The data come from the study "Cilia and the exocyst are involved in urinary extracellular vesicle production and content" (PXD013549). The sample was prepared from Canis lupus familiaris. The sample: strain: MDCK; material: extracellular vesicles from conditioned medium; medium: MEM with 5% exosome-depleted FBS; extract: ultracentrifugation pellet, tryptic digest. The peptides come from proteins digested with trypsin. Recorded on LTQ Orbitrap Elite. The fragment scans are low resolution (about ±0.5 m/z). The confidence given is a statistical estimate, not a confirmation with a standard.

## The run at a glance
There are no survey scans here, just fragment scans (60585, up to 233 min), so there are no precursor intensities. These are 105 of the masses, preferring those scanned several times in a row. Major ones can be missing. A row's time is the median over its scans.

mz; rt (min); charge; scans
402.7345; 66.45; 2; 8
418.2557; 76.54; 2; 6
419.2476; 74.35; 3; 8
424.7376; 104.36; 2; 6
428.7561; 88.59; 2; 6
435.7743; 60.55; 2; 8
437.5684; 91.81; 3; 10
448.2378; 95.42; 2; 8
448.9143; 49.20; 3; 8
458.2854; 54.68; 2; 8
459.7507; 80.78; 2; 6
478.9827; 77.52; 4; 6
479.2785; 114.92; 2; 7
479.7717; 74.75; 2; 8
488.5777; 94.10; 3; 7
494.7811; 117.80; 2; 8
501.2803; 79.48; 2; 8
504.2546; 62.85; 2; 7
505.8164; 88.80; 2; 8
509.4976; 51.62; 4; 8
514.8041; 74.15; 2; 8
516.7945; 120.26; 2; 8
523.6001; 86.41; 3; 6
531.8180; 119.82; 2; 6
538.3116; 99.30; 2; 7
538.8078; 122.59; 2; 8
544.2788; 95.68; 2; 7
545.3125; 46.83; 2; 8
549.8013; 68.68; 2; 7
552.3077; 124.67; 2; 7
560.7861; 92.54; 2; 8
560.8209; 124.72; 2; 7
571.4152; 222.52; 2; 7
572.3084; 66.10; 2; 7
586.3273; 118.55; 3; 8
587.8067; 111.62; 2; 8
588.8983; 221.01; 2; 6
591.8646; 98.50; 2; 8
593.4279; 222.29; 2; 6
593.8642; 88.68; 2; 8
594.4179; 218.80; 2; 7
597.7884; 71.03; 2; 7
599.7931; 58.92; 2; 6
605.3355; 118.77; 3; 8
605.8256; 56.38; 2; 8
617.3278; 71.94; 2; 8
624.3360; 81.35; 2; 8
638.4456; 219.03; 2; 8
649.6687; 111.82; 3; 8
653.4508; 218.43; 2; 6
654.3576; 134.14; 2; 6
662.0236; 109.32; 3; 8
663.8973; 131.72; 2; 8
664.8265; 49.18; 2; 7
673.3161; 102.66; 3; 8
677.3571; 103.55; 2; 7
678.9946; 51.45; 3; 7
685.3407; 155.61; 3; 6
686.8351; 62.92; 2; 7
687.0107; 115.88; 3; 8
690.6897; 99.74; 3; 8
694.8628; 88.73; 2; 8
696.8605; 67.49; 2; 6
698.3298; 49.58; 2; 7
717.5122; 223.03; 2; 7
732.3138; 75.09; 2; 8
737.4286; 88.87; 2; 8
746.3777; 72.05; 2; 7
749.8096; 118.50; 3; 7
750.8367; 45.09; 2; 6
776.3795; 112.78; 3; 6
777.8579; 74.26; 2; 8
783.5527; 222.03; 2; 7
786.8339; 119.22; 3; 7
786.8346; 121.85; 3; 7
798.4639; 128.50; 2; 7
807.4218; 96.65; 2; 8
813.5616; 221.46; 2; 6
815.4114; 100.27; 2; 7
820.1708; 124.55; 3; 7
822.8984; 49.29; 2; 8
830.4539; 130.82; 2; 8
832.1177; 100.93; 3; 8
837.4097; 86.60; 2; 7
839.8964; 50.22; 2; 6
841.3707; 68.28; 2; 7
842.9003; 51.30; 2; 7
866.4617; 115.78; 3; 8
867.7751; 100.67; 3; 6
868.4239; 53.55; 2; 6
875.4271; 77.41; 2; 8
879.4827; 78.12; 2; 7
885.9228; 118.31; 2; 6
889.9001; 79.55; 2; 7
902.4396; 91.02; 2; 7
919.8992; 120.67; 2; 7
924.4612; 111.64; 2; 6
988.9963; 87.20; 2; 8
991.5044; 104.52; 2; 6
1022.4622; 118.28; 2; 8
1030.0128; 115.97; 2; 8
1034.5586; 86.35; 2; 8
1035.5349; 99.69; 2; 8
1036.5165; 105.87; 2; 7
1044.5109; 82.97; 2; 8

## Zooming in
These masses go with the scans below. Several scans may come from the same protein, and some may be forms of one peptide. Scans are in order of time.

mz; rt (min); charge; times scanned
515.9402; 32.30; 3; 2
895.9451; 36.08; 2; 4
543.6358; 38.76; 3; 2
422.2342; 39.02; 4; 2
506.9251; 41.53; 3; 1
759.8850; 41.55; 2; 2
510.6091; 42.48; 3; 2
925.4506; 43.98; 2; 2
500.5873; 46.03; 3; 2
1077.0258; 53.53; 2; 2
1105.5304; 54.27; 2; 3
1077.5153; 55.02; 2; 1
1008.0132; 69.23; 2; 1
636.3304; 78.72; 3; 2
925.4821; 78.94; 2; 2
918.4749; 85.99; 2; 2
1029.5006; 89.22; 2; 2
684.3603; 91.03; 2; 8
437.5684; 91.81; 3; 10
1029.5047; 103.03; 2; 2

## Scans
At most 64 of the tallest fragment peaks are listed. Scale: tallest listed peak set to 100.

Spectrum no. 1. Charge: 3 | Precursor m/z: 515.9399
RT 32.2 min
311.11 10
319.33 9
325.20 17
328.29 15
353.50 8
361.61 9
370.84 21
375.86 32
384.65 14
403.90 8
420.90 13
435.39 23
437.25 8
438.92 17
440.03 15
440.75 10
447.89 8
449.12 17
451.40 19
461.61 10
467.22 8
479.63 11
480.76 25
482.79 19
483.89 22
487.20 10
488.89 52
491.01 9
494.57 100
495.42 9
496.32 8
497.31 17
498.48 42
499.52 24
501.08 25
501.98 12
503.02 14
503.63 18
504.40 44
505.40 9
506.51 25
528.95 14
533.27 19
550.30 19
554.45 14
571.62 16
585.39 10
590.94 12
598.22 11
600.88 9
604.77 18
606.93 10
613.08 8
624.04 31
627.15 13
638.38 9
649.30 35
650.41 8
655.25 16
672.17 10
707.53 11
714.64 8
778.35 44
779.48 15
Annotation: 550.30 = y4, 649.30 = y5 +V, 778.35 = y6 +E, 655.25 = b5, 384.65 = b6++ +I, 498.48 = b8++ +EV, 437.25 = y7-H2O++, 325.20 = b2-NH3 or y5++, 375.86 = b9+++ or b6-H2O++, 650.41 = y5 13C, 779.48 = y6 13C
Top candidate: (cam)-RKPDTIEVQQM(ox)K
Probability: 40%
Runners-up: RK(cam)PDTIEVQQM(ox)K 10%; RKPD(cam)TIEVQQM(ox)K 5%
Too few site-determining ions to place the modification firmly.

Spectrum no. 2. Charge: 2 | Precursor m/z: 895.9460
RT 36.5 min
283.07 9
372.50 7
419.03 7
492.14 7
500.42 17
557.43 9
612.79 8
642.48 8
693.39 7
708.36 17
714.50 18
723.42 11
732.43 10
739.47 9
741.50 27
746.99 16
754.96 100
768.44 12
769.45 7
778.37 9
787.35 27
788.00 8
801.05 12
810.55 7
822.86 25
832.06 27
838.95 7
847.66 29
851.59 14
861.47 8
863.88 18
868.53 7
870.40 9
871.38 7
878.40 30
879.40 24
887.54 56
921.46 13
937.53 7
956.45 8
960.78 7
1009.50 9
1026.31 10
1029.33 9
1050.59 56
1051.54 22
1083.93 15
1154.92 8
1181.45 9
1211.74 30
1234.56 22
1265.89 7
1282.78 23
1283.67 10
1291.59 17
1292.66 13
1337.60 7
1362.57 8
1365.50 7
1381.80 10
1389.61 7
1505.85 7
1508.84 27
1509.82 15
Annotation: 500.42 = y5, 557.43 = y6 +G, 741.50 = y8 +PS, 870.40 = y9 +E, 1154.92 = y12 +AGR, 1211.74 = y13 +G, 1282.78 = y14 +A, 1508.84 = y16 +PE, 754.96 = y16++, 847.66 = y18++ +GQ, 283.07 = b3 +PGQ, 708.36 = b8, 921.46 = b10 +GR, 1050.59 = b11 +E, 1234.56 = b13 +PS, 1291.59 = b14 +G, 1009.50 = y10-NH3, 1265.89 = y14-NH3, 492.14 = b5-NH3, 723.42 = y8-H2O or b16++, 1051.54 = b11 13C, 1283.67 = y14 13C, 1292.66 = b14 13C, 1509.82 = y16 13C
Top candidate: PGQPEAGAGREPSGPGQAK
Probability: 99%

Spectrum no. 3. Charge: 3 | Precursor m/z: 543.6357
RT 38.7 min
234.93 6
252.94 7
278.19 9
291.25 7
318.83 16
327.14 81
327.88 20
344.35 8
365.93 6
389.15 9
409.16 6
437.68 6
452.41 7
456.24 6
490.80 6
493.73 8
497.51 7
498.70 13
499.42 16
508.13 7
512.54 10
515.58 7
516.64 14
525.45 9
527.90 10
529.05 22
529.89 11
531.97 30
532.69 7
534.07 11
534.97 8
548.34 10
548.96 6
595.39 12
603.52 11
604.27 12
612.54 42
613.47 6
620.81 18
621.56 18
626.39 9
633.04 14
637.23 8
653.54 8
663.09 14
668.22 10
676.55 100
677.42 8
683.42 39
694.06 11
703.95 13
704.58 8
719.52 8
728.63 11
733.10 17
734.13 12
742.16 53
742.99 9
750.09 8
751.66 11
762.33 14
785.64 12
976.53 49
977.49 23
Annotation: 278.19 = y2 +MK, 534.07 = y4 +QQ, 762.33 = y6 +EV, 976.53 = y8 +TI, 653.54 = b5, 327.14 = b5++, 498.70 = b8++ +TIE, 548.34 = b9++ +V, 612.54 = b10++ +Q, 676.55 = b11++ +Q, 742.16 = b12++ +M, 389.15 = y3-NH3, 603.52 = b10-H2O++, 977.49 = y8 13C
Top candidate: RRKPDTIEVQQMK
Probability: 99%

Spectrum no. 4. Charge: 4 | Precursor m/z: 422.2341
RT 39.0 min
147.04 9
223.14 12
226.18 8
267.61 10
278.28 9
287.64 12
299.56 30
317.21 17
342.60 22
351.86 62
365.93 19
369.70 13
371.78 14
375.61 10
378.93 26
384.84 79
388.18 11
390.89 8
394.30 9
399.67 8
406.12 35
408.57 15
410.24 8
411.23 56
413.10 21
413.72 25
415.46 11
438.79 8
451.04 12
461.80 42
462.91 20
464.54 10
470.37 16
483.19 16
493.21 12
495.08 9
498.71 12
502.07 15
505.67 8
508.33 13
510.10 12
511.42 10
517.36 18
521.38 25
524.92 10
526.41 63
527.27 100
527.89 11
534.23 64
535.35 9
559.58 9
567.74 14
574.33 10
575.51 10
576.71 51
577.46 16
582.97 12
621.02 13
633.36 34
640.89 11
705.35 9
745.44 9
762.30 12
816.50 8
Against scan 3, the neutral mass is about 57.02 Da heavier. The peaks in common include scan 3's y2, y4 and y6. Moved by the same mass, divided by the ion's charge: that scan's b8++ to 527.27, b9++ to 576.71, b10++ to 640.89.
Annotation: 147.04 = y1 +K, 278.28 = y2 +M, 406.12 = y3 +Q, 534.23 = y4 +Q, 633.36 = y5 +V, 762.30 = y6 +E, 527.27 = b8++, 351.86 = b8+++, 576.71 = b9++ +V, 384.84 = b9+++, 640.89 = b10++ +Q, 388.18 = y3-H2O, 470.37 = a3 or b11+++, 535.35 = y4 13C
Top candidate: (cam)-RRKPDTIEVQQMK
Probability: 50%
Runners-up: RRK(cam)PDTIEVQQMK 10%; RRKPD(cam)TIEVQQMK 5%
Too few site-determining ions to place the modification firmly.

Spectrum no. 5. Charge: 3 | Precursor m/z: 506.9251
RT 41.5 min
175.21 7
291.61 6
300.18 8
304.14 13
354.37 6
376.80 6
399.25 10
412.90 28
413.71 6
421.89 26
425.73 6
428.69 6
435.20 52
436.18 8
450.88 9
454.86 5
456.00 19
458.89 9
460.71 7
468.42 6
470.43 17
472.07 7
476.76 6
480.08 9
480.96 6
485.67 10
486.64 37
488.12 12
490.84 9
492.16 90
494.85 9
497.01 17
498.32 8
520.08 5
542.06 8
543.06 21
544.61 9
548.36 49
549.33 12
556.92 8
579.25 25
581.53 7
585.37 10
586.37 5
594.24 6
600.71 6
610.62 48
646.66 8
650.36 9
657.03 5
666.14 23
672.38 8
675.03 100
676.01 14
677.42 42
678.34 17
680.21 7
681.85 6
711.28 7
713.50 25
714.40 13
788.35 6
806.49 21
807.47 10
Annotation: 175.21 = y1 +R, 304.14 = y2 +E, 435.20 = y3 +M, 548.36 = y4 +L, 677.42 = y5 +E, 806.49 = y6 +E, 610.62 = y9++ +REK, 675.03 = y10++ +E, 300.18 = b2 +(cam)-IE, 585.37 = b4 +RE, 713.50 = b5 +K, 421.89 = b6++ +E, 486.64 = b7++ +E, 543.06 = b8++ +L, 412.90 = b6-H2O++, 436.18 = y3 13C, 549.33 = y4 13C, 586.37 = b4 13C, 678.34 = y5 13C, 714.40 = b5 13C, 807.47 = y6 13C
Top candidate: (cam)-IEREKEELMER
Probability: 85%

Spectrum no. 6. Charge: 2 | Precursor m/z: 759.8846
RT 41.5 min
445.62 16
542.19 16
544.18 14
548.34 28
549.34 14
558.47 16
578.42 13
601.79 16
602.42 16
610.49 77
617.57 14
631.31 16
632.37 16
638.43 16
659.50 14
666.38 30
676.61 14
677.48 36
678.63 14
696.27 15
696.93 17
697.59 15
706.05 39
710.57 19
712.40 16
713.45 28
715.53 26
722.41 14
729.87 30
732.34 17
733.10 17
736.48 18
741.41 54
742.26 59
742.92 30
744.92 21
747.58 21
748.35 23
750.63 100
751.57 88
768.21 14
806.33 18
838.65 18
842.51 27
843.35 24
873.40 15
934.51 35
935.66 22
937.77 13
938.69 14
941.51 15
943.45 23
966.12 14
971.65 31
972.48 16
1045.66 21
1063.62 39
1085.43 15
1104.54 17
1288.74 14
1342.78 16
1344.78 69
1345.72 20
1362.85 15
Annotation: 548.34 = y4, 677.48 = y5 +E, 806.33 = y6 +E, 934.51 = y7 +K, 1063.62 = y8 +E, 610.49 = y9++ +R, 713.45 = b5, 842.51 = b6 +E, 971.65 = b7 +E, 1344.78 = b10 +LME, 750.63 = precursor-H2O++, 678.63 = y5 13C, 935.66 = y7 13C, 972.48 = b7 13C, 1345.72 = b10 13C
Top candidate: (cam)-IEREKEELMER
Probability: 45%
Runners-up: IE(cam)REKEELMER 20%
Too few site-determining ions to place the modification firmly.

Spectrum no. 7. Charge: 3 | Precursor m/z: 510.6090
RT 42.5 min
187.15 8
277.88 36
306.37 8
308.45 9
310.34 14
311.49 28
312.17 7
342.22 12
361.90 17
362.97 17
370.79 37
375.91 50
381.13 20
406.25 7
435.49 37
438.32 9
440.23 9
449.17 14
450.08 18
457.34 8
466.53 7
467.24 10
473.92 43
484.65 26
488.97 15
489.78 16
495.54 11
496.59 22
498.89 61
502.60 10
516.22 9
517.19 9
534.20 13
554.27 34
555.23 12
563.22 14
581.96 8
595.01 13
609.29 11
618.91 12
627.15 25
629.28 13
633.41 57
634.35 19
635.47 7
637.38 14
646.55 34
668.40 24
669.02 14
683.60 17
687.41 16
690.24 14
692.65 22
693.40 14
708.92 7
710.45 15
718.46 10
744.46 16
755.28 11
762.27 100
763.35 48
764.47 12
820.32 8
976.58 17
Annotation: 406.25 = y3 +QMK, 534.20 = y4 +Q, 633.41 = y5 +V, 762.27 = y6 +E, 438.32 = y7++ +I, 976.58 = y8 +T, 488.97 = y8++, 595.01 = y10++ +PD, 687.41 = y11++ +K(cam), 342.22 = b2 +RK(cam), 554.27 = b4 +PD, 449.17 = b7++ +TIE, 498.89 = b8++ +V, 627.15 = b10++ +QQ, 692.65 = b11++ +M, 516.22 = y4-H2O, 517.19 = y4-NH3, 637.38 = b5-H2O, 277.88 = y2 or b4++, 375.91 = b9+++ or b6-H2O++, 555.23 = b4 13C, 634.35 = y5 13C, 763.35 = y6 13C
Top candidate: RK(cam)PDTIEVQQMK
Probability: 45%
Runners-up: (cam)-RKPDTIEVQQMK 40%
Too few site-determining ions to place the modification firmly.

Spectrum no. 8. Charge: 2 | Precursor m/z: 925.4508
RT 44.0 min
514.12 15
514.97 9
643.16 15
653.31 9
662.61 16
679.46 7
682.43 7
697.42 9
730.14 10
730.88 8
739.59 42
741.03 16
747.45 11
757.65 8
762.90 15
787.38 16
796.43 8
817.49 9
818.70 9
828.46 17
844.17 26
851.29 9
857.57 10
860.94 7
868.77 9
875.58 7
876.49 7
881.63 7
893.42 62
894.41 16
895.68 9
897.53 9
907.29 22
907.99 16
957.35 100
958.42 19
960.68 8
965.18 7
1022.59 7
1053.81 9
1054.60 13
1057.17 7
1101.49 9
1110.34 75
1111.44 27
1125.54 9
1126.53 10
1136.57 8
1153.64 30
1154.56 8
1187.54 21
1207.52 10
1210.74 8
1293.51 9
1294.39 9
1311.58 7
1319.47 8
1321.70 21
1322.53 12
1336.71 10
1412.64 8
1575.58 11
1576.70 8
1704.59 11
Annotation: 697.42 = y6, 796.43 = y7 +V, 893.42 = y8 +P, 1022.59 = y9 +E, 1207.52 = y11 +NA, 1336.71 = y12 +E, 868.77 = y15++ +RED, 514.12 = b4, 643.16 = b5 +E, 828.46 = b7 +NA, 957.35 = b8 +E, 1054.60 = b9 +P, 1153.64 = b10 +V, 1311.58 = b12 +GT, 1412.64 = b13 +T, 1575.58 = b14 +Y, 679.46 = y6-H2O, 875.58 = y8-H2O, 1319.47 = y12-NH3, 1136.57 = b10-NH3, 1293.51 = b12-H2O, 1294.39 = b12-NH3, 1125.54 = a10, 894.41 = y8 13C, 958.42 = b8 13C, 1154.56 = b10 13C, 1576.70 = b14 13C
Top candidate: LREDENAEPVGTTYQK
Probability: 99%

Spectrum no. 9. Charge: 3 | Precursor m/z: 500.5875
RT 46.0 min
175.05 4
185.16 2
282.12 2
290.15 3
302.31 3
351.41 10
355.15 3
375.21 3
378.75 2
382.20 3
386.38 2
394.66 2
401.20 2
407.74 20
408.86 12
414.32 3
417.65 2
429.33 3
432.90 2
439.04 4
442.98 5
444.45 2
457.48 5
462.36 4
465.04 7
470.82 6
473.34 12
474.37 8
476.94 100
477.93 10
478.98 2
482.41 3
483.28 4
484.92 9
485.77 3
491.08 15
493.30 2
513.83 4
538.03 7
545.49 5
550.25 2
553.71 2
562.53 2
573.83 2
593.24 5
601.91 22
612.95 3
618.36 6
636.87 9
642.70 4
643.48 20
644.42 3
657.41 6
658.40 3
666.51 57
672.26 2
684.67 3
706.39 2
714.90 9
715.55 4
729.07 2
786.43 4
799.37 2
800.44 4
Annotation: 375.21 = y3 +SLR, 545.49 = y5 +AV, 351.41 = y6++ +R, 473.34 = y8++ +ED, 601.91 = y10++ +QE, 666.51 = y11++ +E, 714.90 = y12++ +P, 476.94 = y12+++, 799.37 = b7
Top candidate: APEQEEDRAVSLR
Probability: 99%

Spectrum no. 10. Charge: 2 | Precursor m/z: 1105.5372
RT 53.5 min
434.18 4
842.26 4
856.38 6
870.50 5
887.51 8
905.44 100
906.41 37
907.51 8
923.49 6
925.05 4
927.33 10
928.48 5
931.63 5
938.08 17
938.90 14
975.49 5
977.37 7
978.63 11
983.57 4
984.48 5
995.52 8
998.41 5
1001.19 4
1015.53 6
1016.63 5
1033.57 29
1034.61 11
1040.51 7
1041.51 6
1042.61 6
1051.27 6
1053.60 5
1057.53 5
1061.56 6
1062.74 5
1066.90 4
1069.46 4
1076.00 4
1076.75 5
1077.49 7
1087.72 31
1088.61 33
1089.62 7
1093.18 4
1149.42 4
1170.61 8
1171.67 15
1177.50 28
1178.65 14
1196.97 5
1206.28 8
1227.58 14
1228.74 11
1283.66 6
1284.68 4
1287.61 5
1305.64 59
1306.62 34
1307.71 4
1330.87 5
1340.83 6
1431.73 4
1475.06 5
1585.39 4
Annotation: 905.44 = y8, 1033.57 = y9 +K, 1170.61 = y10 +H, 1283.66 = y11 +I, 938.08 = y15++, 995.52 = y16++ +D, 927.33 = b7, 1040.51 = b8 +I, 1177.50 = b9 +H, 1305.64 = b10 +K, 887.51 = y8-H2O, 1015.53 = y9-H2O, 1287.61 = b10-H2O, 1431.73 = a12, 906.41 = y8 13C, 928.48 = b7 13C, 1034.61 = y9 13C, 1041.51 = b8 13C, 1178.65 = b9 13C, 1284.68 = y11 13C, 1306.62 = b10 13C
Top candidate: YGDYNK(cam)EIHKPGYLANDR
Probability: 20%
Runners-up: YGDYNKE(cam)IHKPGYLANDR 10%; YGDYNKEIH(cam)KPGYLANDR 10%
Too few site-determining ions to place the modification firmly.

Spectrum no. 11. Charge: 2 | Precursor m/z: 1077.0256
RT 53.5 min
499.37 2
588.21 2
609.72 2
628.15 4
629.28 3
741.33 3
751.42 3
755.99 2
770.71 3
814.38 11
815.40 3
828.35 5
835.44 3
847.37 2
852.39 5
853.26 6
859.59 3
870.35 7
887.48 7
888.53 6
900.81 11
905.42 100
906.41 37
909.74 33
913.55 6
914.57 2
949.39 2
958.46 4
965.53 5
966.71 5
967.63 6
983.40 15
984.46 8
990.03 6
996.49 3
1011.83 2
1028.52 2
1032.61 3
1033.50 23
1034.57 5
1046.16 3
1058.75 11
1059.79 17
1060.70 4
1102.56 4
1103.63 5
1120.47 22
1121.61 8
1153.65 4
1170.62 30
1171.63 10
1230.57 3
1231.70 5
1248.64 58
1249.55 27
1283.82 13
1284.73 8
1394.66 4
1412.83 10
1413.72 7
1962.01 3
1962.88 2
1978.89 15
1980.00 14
Annotation: 588.21 = y5, 751.42 = y6 +Y, 905.42 = y8 +PG, 1033.50 = y9 +K, 1170.62 = y10 +H, 1283.82 = y11 +I, 1412.83 = y12 +E, 909.74 = y15++ +YNK, 741.33 = b6, 870.35 = b7 +E, 983.40 = b8 +I, 1120.47 = b9 +H, 1248.64 = b10 +K, 1978.89 = b17, 887.48 = y8-H2O, 1153.65 = y10-NH3, 1394.66 = y12-H2O, 852.39 = b7-H2O, 853.26 = b7-NH3, 965.53 = b8-H2O, 1102.56 = b9-H2O, 1230.57 = b10-H2O, 1231.70 = b10-NH3, 1962.01 = b17-NH3, 906.41 = y8 13C, 984.46 = b8 13C, 1034.57 = y9 13C, 1121.61 = b9 13C, 1171.63 = y10 13C, 1249.55 = b10 13C, 1284.73 = y11 13C, 1413.72 = y12 13C, 1962.88 = b17-NH3 13C, 1980.00 = b17 13C
Top candidate: YGDYNKEIHKPGYLANDR
Probability: 99%

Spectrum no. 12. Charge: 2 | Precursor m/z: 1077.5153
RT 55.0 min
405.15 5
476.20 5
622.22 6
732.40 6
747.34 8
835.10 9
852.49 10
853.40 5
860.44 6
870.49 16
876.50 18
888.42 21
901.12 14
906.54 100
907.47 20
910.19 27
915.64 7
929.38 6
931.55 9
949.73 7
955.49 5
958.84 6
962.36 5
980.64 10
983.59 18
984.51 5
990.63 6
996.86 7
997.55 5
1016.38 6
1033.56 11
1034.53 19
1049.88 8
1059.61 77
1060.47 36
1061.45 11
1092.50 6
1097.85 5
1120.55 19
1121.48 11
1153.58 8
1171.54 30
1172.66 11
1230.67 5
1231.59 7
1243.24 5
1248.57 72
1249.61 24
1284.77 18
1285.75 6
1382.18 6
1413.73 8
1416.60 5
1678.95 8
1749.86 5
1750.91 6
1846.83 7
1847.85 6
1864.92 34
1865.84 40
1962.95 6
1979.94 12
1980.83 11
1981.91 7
Relative to scan 11, this peptide measures about 0.98 Da heavier. The peaks in common include scan 11's b7, b8, b9, b10 and y15++.
Annotation: 405.15 = y3 +N(deam)DR, 476.20 = y4 +A, 906.54 = y8, 1034.53 = y9 +K, 1171.54 = y10 +H, 1284.77 = y11 +I, 1413.73 = y12 +E, 910.19 = y15++ +YNK, 870.49 = b7, 983.59 = b8 +I, 1120.55 = b9 +H, 1248.57 = b10 +K, 1678.95 = b14, 1749.86 = b15 +A, 1864.92 = b16 +N(deam), 1979.94 = b17 +D, 990.63 = b17++, 888.42 = y8-H2O, 1153.58 = y10-H2O, 901.12 = y15-H2O++, 852.49 = b7-H2O, 1230.67 = b10-H2O, 1231.59 = b10-NH3, 1846.83 = b16-H2O, 1962.95 = b17-NH3, 955.49 = a8, 1092.50 = a9, 907.47 = y8 13C, 984.51 = b8 13C, 1121.48 = b9 13C, 1172.66 = y10 13C, 1249.61 = b10 13C, 1285.75 = y11 13C, 1750.91 = b15 13C, 1865.84 = b16 13C, 1980.83 = b17 13C
Top candidate: YGDYNKEIHKPGYLAN(deam)DR
Probability: 98%

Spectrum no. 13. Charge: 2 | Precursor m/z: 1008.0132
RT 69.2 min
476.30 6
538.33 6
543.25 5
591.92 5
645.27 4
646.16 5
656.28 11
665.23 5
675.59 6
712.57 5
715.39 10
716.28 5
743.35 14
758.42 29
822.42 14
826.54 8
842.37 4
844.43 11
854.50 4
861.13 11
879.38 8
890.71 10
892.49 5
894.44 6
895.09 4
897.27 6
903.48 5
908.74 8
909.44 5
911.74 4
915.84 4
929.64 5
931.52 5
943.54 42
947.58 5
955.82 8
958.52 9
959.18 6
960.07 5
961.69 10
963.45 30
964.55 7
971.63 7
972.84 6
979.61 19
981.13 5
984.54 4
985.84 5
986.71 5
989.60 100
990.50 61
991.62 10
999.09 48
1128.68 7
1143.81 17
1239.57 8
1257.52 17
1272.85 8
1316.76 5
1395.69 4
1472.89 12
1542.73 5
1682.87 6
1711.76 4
Annotation: 758.42 = y7, 1143.81 = y10 +AK(cam)E, 1272.85 = y11 +E, 1472.89 = y13 +AE, 543.25 = b4, 743.35 = b6 +AE, 943.54 = b8 +EA, 1128.68 = b9 +K(cam), 1257.52 = b10 +E, 1682.87 = b14, 854.50 = b7-H2O, 1239.57 = b10-H2O, 715.39 = a6, 844.43 = a7, 999.09 = precursor-H2O++
Top candidate: ERQEAEEAK(cam)EALLQASR
Probability: 65%
Runners-up: ERQEAEEAKE(cam)ALLQASR 10%
Too few site-determining ions to place the modification firmly.

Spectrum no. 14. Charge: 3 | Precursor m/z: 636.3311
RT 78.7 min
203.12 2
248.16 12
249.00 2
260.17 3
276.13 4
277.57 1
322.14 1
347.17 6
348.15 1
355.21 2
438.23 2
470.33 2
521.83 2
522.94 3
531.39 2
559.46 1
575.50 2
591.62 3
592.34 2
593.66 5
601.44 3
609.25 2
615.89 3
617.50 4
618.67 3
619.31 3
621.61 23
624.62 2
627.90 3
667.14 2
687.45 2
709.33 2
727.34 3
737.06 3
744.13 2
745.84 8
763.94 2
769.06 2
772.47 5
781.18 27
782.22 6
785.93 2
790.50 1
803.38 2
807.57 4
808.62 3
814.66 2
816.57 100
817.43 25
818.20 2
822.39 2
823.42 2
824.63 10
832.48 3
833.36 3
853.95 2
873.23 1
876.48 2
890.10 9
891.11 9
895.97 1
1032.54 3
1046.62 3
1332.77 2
Annotation: 260.17 = y2 +LK, 781.18 = y13++, 816.57 = y14++ +A, 890.10 = y15++ +F, 276.13 = b2 +(cam)-AF, 347.17 = b3 +A, 1032.54 = b9, 824.63 = b14++, 807.57 = y14-H2O++, 248.16 = a2
Top candidate: (cam)-AFAAQEDLEKTKEELK
Probability: 35%

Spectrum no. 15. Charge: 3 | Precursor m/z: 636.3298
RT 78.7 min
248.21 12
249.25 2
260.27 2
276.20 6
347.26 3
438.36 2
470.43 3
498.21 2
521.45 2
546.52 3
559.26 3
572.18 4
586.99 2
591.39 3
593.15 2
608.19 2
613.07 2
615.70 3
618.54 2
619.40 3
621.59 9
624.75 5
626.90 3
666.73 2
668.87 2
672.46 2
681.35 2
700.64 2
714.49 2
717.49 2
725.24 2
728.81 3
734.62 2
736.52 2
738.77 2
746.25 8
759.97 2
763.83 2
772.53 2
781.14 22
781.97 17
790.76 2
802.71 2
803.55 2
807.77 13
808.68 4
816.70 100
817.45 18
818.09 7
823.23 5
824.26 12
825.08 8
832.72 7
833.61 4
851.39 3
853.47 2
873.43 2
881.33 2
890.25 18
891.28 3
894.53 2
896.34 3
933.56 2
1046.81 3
Annotation: 260.27 = y2 +LK, 559.26 = y9++, 681.35 = y11++ +ED, 781.14 = y13++ +AQ, 816.70 = y14++ +A, 890.25 = y15++ +F, 276.20 = b2 +(cam)-AF, 347.26 = b3 +A, 759.97 = b13++, 824.26 = b14++ +E, 248.21 = a2, 807.77 = y14-H2O++ or y14-NH3++
Top candidate: (cam)-AFAAQEDLEKTKEELK
Probability: 80%

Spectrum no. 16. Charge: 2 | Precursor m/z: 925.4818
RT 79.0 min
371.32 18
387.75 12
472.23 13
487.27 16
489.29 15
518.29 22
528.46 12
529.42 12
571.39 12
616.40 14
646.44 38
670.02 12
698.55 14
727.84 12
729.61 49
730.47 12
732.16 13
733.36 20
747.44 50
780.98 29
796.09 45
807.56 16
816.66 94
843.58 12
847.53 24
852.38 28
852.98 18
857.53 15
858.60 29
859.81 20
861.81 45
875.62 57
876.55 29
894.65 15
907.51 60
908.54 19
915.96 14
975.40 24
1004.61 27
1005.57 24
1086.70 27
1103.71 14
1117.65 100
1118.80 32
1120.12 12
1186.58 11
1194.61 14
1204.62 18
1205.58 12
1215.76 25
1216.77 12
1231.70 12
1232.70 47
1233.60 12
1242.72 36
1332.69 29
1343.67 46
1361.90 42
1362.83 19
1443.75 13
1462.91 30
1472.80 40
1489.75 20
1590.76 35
Annotation: 518.29 = y4, 646.44 = y5 +K, 747.44 = y6 +T, 875.62 = y7 +K, 1004.61 = y8 +E, 1117.65 = y9 +L, 1232.70 = y10 +D, 1361.90 = y11 +E, 1489.75 = y12 +Q, 780.98 = y13++ +A, 816.66 = y14++ +A, 489.29 = b5, 733.36 = b7 +ED, 975.40 = b9 +LE, 1103.71 = b10 +K, 1204.62 = b11 +T, 1332.69 = b12 +K, 1590.76 = b14 +EE, 796.09 = b14++, 371.32 = y3-H2O, 857.53 = y7-H2O, 858.60 = y7-NH3, 1472.80 = y12-NH3, 472.23 = b5-NH3, 1186.58 = b11-H2O, 1443.75 = b13-H2O, 876.55 = y7 13C, 1118.80 = y9 13C, 1205.58 = b11 13C, 1233.60 = y10 13C, 1362.83 = y11 13C
Top candidate: AFAAQEDLEKTKEELK
Probability: 99%

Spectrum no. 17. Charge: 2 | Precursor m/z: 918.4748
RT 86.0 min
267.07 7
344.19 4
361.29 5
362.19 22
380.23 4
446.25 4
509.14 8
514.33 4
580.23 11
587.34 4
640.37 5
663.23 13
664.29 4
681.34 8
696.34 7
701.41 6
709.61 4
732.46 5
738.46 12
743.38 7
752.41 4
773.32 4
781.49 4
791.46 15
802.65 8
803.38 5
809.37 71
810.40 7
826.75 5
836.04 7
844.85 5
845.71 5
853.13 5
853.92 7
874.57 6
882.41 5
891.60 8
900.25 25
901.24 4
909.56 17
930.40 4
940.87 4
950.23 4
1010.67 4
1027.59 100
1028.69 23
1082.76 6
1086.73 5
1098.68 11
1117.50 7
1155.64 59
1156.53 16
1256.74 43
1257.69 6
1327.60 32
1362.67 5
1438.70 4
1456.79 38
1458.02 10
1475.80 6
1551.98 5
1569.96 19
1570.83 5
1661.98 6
Annotation: 361.29 = y2 +WR, 587.34 = y4 +LL, 802.65 = y6 +SQ, 930.40 = y7 +Q, 1027.59 = y8 +P, 514.33 = y8++, 1098.68 = y9 +A, 1155.64 = y10 +G, 1256.74 = y11 +T, 1327.60 = y12 +A, 1456.79 = y13 +E, 1569.96 = y14 +I, 267.07 = b2 +HE, 380.23 = b3 +I, 509.14 = b4 +E, 580.23 = b5 +A, 681.34 = b6 +T, 738.46 = b7 +G, 809.37 = b8 +A, 1362.67 = b13, 1475.80 = b14 +L, 1661.98 = b15 +W, 344.19 = y2-NH3, 1010.67 = y8-NH3, 1438.70 = y13-H2O, 1551.98 = y14-H2O, 362.19 = b3-H2O, 663.23 = b6-H2O, 791.46 = b8-H2O, 781.49 = a8, 909.56 = precursor-H2O++, 664.29 = b6-H2O 13C, 810.40 = b8 13C, 1028.69 = y8 13C, 1156.53 = y10 13C, 1257.69 = y11 13C, 1570.83 = y14 13C
Top candidate: HEIEATGAPQSQLLWR
Probability: 99%

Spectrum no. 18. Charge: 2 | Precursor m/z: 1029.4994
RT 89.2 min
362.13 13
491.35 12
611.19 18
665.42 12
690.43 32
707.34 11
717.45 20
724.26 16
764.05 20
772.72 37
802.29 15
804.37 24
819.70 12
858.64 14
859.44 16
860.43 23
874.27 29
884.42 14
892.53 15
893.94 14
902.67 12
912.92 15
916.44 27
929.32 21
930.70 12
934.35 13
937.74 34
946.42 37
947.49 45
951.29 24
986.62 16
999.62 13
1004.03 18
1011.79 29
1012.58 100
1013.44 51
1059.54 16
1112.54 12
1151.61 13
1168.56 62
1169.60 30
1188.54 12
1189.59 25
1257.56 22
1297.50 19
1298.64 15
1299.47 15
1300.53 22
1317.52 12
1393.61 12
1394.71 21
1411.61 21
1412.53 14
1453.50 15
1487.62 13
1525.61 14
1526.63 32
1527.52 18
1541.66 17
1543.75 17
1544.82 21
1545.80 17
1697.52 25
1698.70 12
Annotation: 665.42 = y5, 802.29 = y6 +H, 859.44 = y7 +G, 946.42 = y8 +S, 1059.54 = y9 +L, 1188.54 = y10 +E, 1543.75 = y14, 772.72 = y14++, 858.64 = y16++ +GD, 937.74 = y18++ +AS, 999.62 = b11, 1112.54 = b12 +L, 1393.61 = b15 +SGH, 929.32 = y8-NH3, 1411.61 = y12-H2O, 1526.63 = y14-NH3, 611.19 = b8-H2O, 724.26 = b9-H2O, 1412.53 = y12-H2O 13C, 1527.52 = y14-NH3 13C
Top candidate: LAASGDGGLQELSGHFENQK
Probability: 99%

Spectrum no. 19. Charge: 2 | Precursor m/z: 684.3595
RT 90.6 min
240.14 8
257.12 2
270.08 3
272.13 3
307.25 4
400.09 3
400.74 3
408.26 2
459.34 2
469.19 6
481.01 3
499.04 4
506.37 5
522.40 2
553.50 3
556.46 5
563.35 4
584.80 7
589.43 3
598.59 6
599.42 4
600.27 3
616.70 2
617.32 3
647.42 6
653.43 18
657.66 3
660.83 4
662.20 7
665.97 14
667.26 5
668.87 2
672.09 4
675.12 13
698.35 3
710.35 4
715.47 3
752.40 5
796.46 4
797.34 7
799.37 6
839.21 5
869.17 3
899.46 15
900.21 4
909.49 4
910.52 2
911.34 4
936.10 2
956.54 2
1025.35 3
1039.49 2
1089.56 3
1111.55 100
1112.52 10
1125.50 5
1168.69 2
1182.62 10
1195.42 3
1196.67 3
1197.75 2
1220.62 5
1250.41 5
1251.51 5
Annotation: 272.13 = y2 +PR, 506.37 = y4 +YA, 653.43 = y5 +F, 752.40 = y6 +V, 899.46 = y7 +F, 1111.55 = y9 +PD, 1182.62 = y10 +A, 257.12 = b2 +(cam)-KA, 469.19 = b4 +PD, 715.47 = b6 +FV, 240.14 = b2-NH3, 698.35 = b6-NH3, 675.12 = precursor-H2O++, 1112.52 = y9 13C
Top candidate: (cam)-KAPDFVFYAPR
Probability: 75%
Runners-up: K(cam)APDFVFYAPR 15%
Too few site-determining ions to place the modification firmly.

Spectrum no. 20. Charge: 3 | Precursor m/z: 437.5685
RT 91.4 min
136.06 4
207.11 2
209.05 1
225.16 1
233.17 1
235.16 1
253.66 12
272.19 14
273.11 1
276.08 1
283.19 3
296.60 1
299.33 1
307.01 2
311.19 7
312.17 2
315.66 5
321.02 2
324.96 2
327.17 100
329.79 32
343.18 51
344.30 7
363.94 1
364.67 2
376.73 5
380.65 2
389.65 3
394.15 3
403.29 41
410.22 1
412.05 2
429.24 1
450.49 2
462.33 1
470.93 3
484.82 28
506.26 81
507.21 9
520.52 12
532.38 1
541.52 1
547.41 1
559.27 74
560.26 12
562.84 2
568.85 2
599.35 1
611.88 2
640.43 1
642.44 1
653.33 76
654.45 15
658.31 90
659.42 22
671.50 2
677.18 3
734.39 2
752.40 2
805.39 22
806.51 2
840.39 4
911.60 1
Annotation: 272.19 = y2 +PR, 343.18 = y3 +A, 506.26 = y4 +Y, 253.66 = y4++, 653.33 = y5 +F, 327.17 = y5++, 752.40 = y6 +V, 376.73 = y6++, 450.49 = y7++ +F, 559.27 = b5, 658.31 = b6 +V, 329.79 = b6++, 805.39 = b7 +F, 403.29 = b7++, 484.82 = b8++ +Y, 520.52 = b9++ +A, 136.06 = Y immonium, 507.21 = y4 13C, 560.26 = b5 13C, 654.45 = y5 13C, 659.42 = b6 13C, 806.51 = b7 13C
Top candidate: KAPDFVFYAPR
Probability: 99%

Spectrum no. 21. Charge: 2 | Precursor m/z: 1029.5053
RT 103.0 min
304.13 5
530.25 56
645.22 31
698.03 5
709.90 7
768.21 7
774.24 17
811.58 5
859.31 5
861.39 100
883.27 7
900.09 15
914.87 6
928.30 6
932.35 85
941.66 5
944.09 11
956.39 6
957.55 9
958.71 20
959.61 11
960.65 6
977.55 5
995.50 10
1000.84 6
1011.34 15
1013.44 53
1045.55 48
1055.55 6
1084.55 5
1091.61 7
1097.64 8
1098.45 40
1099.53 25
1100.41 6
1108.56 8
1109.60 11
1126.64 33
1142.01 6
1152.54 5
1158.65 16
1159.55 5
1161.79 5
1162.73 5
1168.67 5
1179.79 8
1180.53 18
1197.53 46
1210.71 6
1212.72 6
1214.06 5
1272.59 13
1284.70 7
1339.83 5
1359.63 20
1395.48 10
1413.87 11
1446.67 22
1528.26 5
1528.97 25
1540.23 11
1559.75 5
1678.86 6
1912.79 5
Annotation: 304.13 = y2 +ER, 530.25 = y4 +PE, 645.22 = y5 +D, 774.24 = y6 +E, 861.39 = y7 +S, 932.35 = y8 +A, 1045.55 = y9 +L, 1158.65 = y10 +I, 1272.59 = y11 +N, 1359.63 = y12 +S, 1446.67 = y13 +S, 1559.75 = y14 +L, 958.71 = y17++ +VQE, 1013.44 = b10, 1126.64 = b11 +L, 1197.53 = b12 +A, 1284.70 = b13 +S, 1413.87 = b14 +E, 1528.97 = b15 +D, 768.21 = b8-H2O, 883.27 = b9-NH3, 995.50 = b10-H2O, 1108.56 = b11-H2O, 1109.60 = b11-NH3, 1179.79 = b12-H2O, 1180.53 = b12-NH3, 1159.55 = y10 13C
Top candidate: AAVQELSSNILASEDPEER
Probability: 99%

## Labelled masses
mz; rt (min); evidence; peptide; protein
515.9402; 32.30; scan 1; (cam)-RKPDTIEVQQM(ox)K (only a guess); MSN, if the peptide is right
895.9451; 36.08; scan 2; PGQPEAGAGREPSGPGQAK; Ladinin 1 (A0A8C0QCZ5)
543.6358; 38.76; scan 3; RRKPDTIEVQQMK; MSN
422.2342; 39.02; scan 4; (cam)-RRKPDTIEVQQMK (uncertain); MSN, if the peptide is right
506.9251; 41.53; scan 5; (cam)-IEREKEELMER; MSN
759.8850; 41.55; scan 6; (cam)-IEREKEELMER (only a guess); MSN, if the peptide is right
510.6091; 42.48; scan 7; RK(cam)PDTIEVQQMK (site uncertain); MSN
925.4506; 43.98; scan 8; LREDENAEPVGTTYQK; DBN1
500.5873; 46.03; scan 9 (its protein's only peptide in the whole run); APEQEEDRAVSLR; TTC7A (rests on one peptide)
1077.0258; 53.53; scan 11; YGDYNKEIHKPGYLANDR; a variant or close relative of MSN
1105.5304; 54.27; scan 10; YGDYNK(cam)EIHKPGYLANDR (only a guess); a variant or close relative of MSN, if the peptide is right
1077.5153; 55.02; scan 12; YGDYNKEIHKPGYLAN(deam)DR; a variant or close relative of MSN
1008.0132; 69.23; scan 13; ERQEAEEAK(cam)EALLQASR (uncertain); MSN, if the peptide is right
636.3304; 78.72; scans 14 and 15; (cam)-AFAAQEDLEKTKEELK (uncertain); a variant or close relative of MSN, if the peptide is right
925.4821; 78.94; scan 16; AFAAQEDLEKTKEELK; a variant or close relative of MSN
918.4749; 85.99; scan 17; HEIEATGAPQSQLLWR; NIBAN2
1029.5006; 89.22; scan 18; LAASGDGGLQELSGHFENQK; DBN1
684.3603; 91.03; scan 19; (cam)-KAPDFVFYAPR (site uncertain); MSN
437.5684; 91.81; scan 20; KAPDFVFYAPR; MSN
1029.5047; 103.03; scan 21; AAVQELSSNILASEDPEER; PSEN1

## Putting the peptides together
- Scans 3, 5, 7, 11, 12, 16, 19 and 20: 6 peptides of Moesin (MSN, A0A8C0NFX2) or of its close relatives. Scans 1, 4, 6, 10, 13, 14 and 15 may belong here too.
- Scans 8 and 18: 2 peptides of Drebrin (DBN1, A0A8I3N7X4). These scans cover residues 444-463 and 551-566 of its 1098 residues.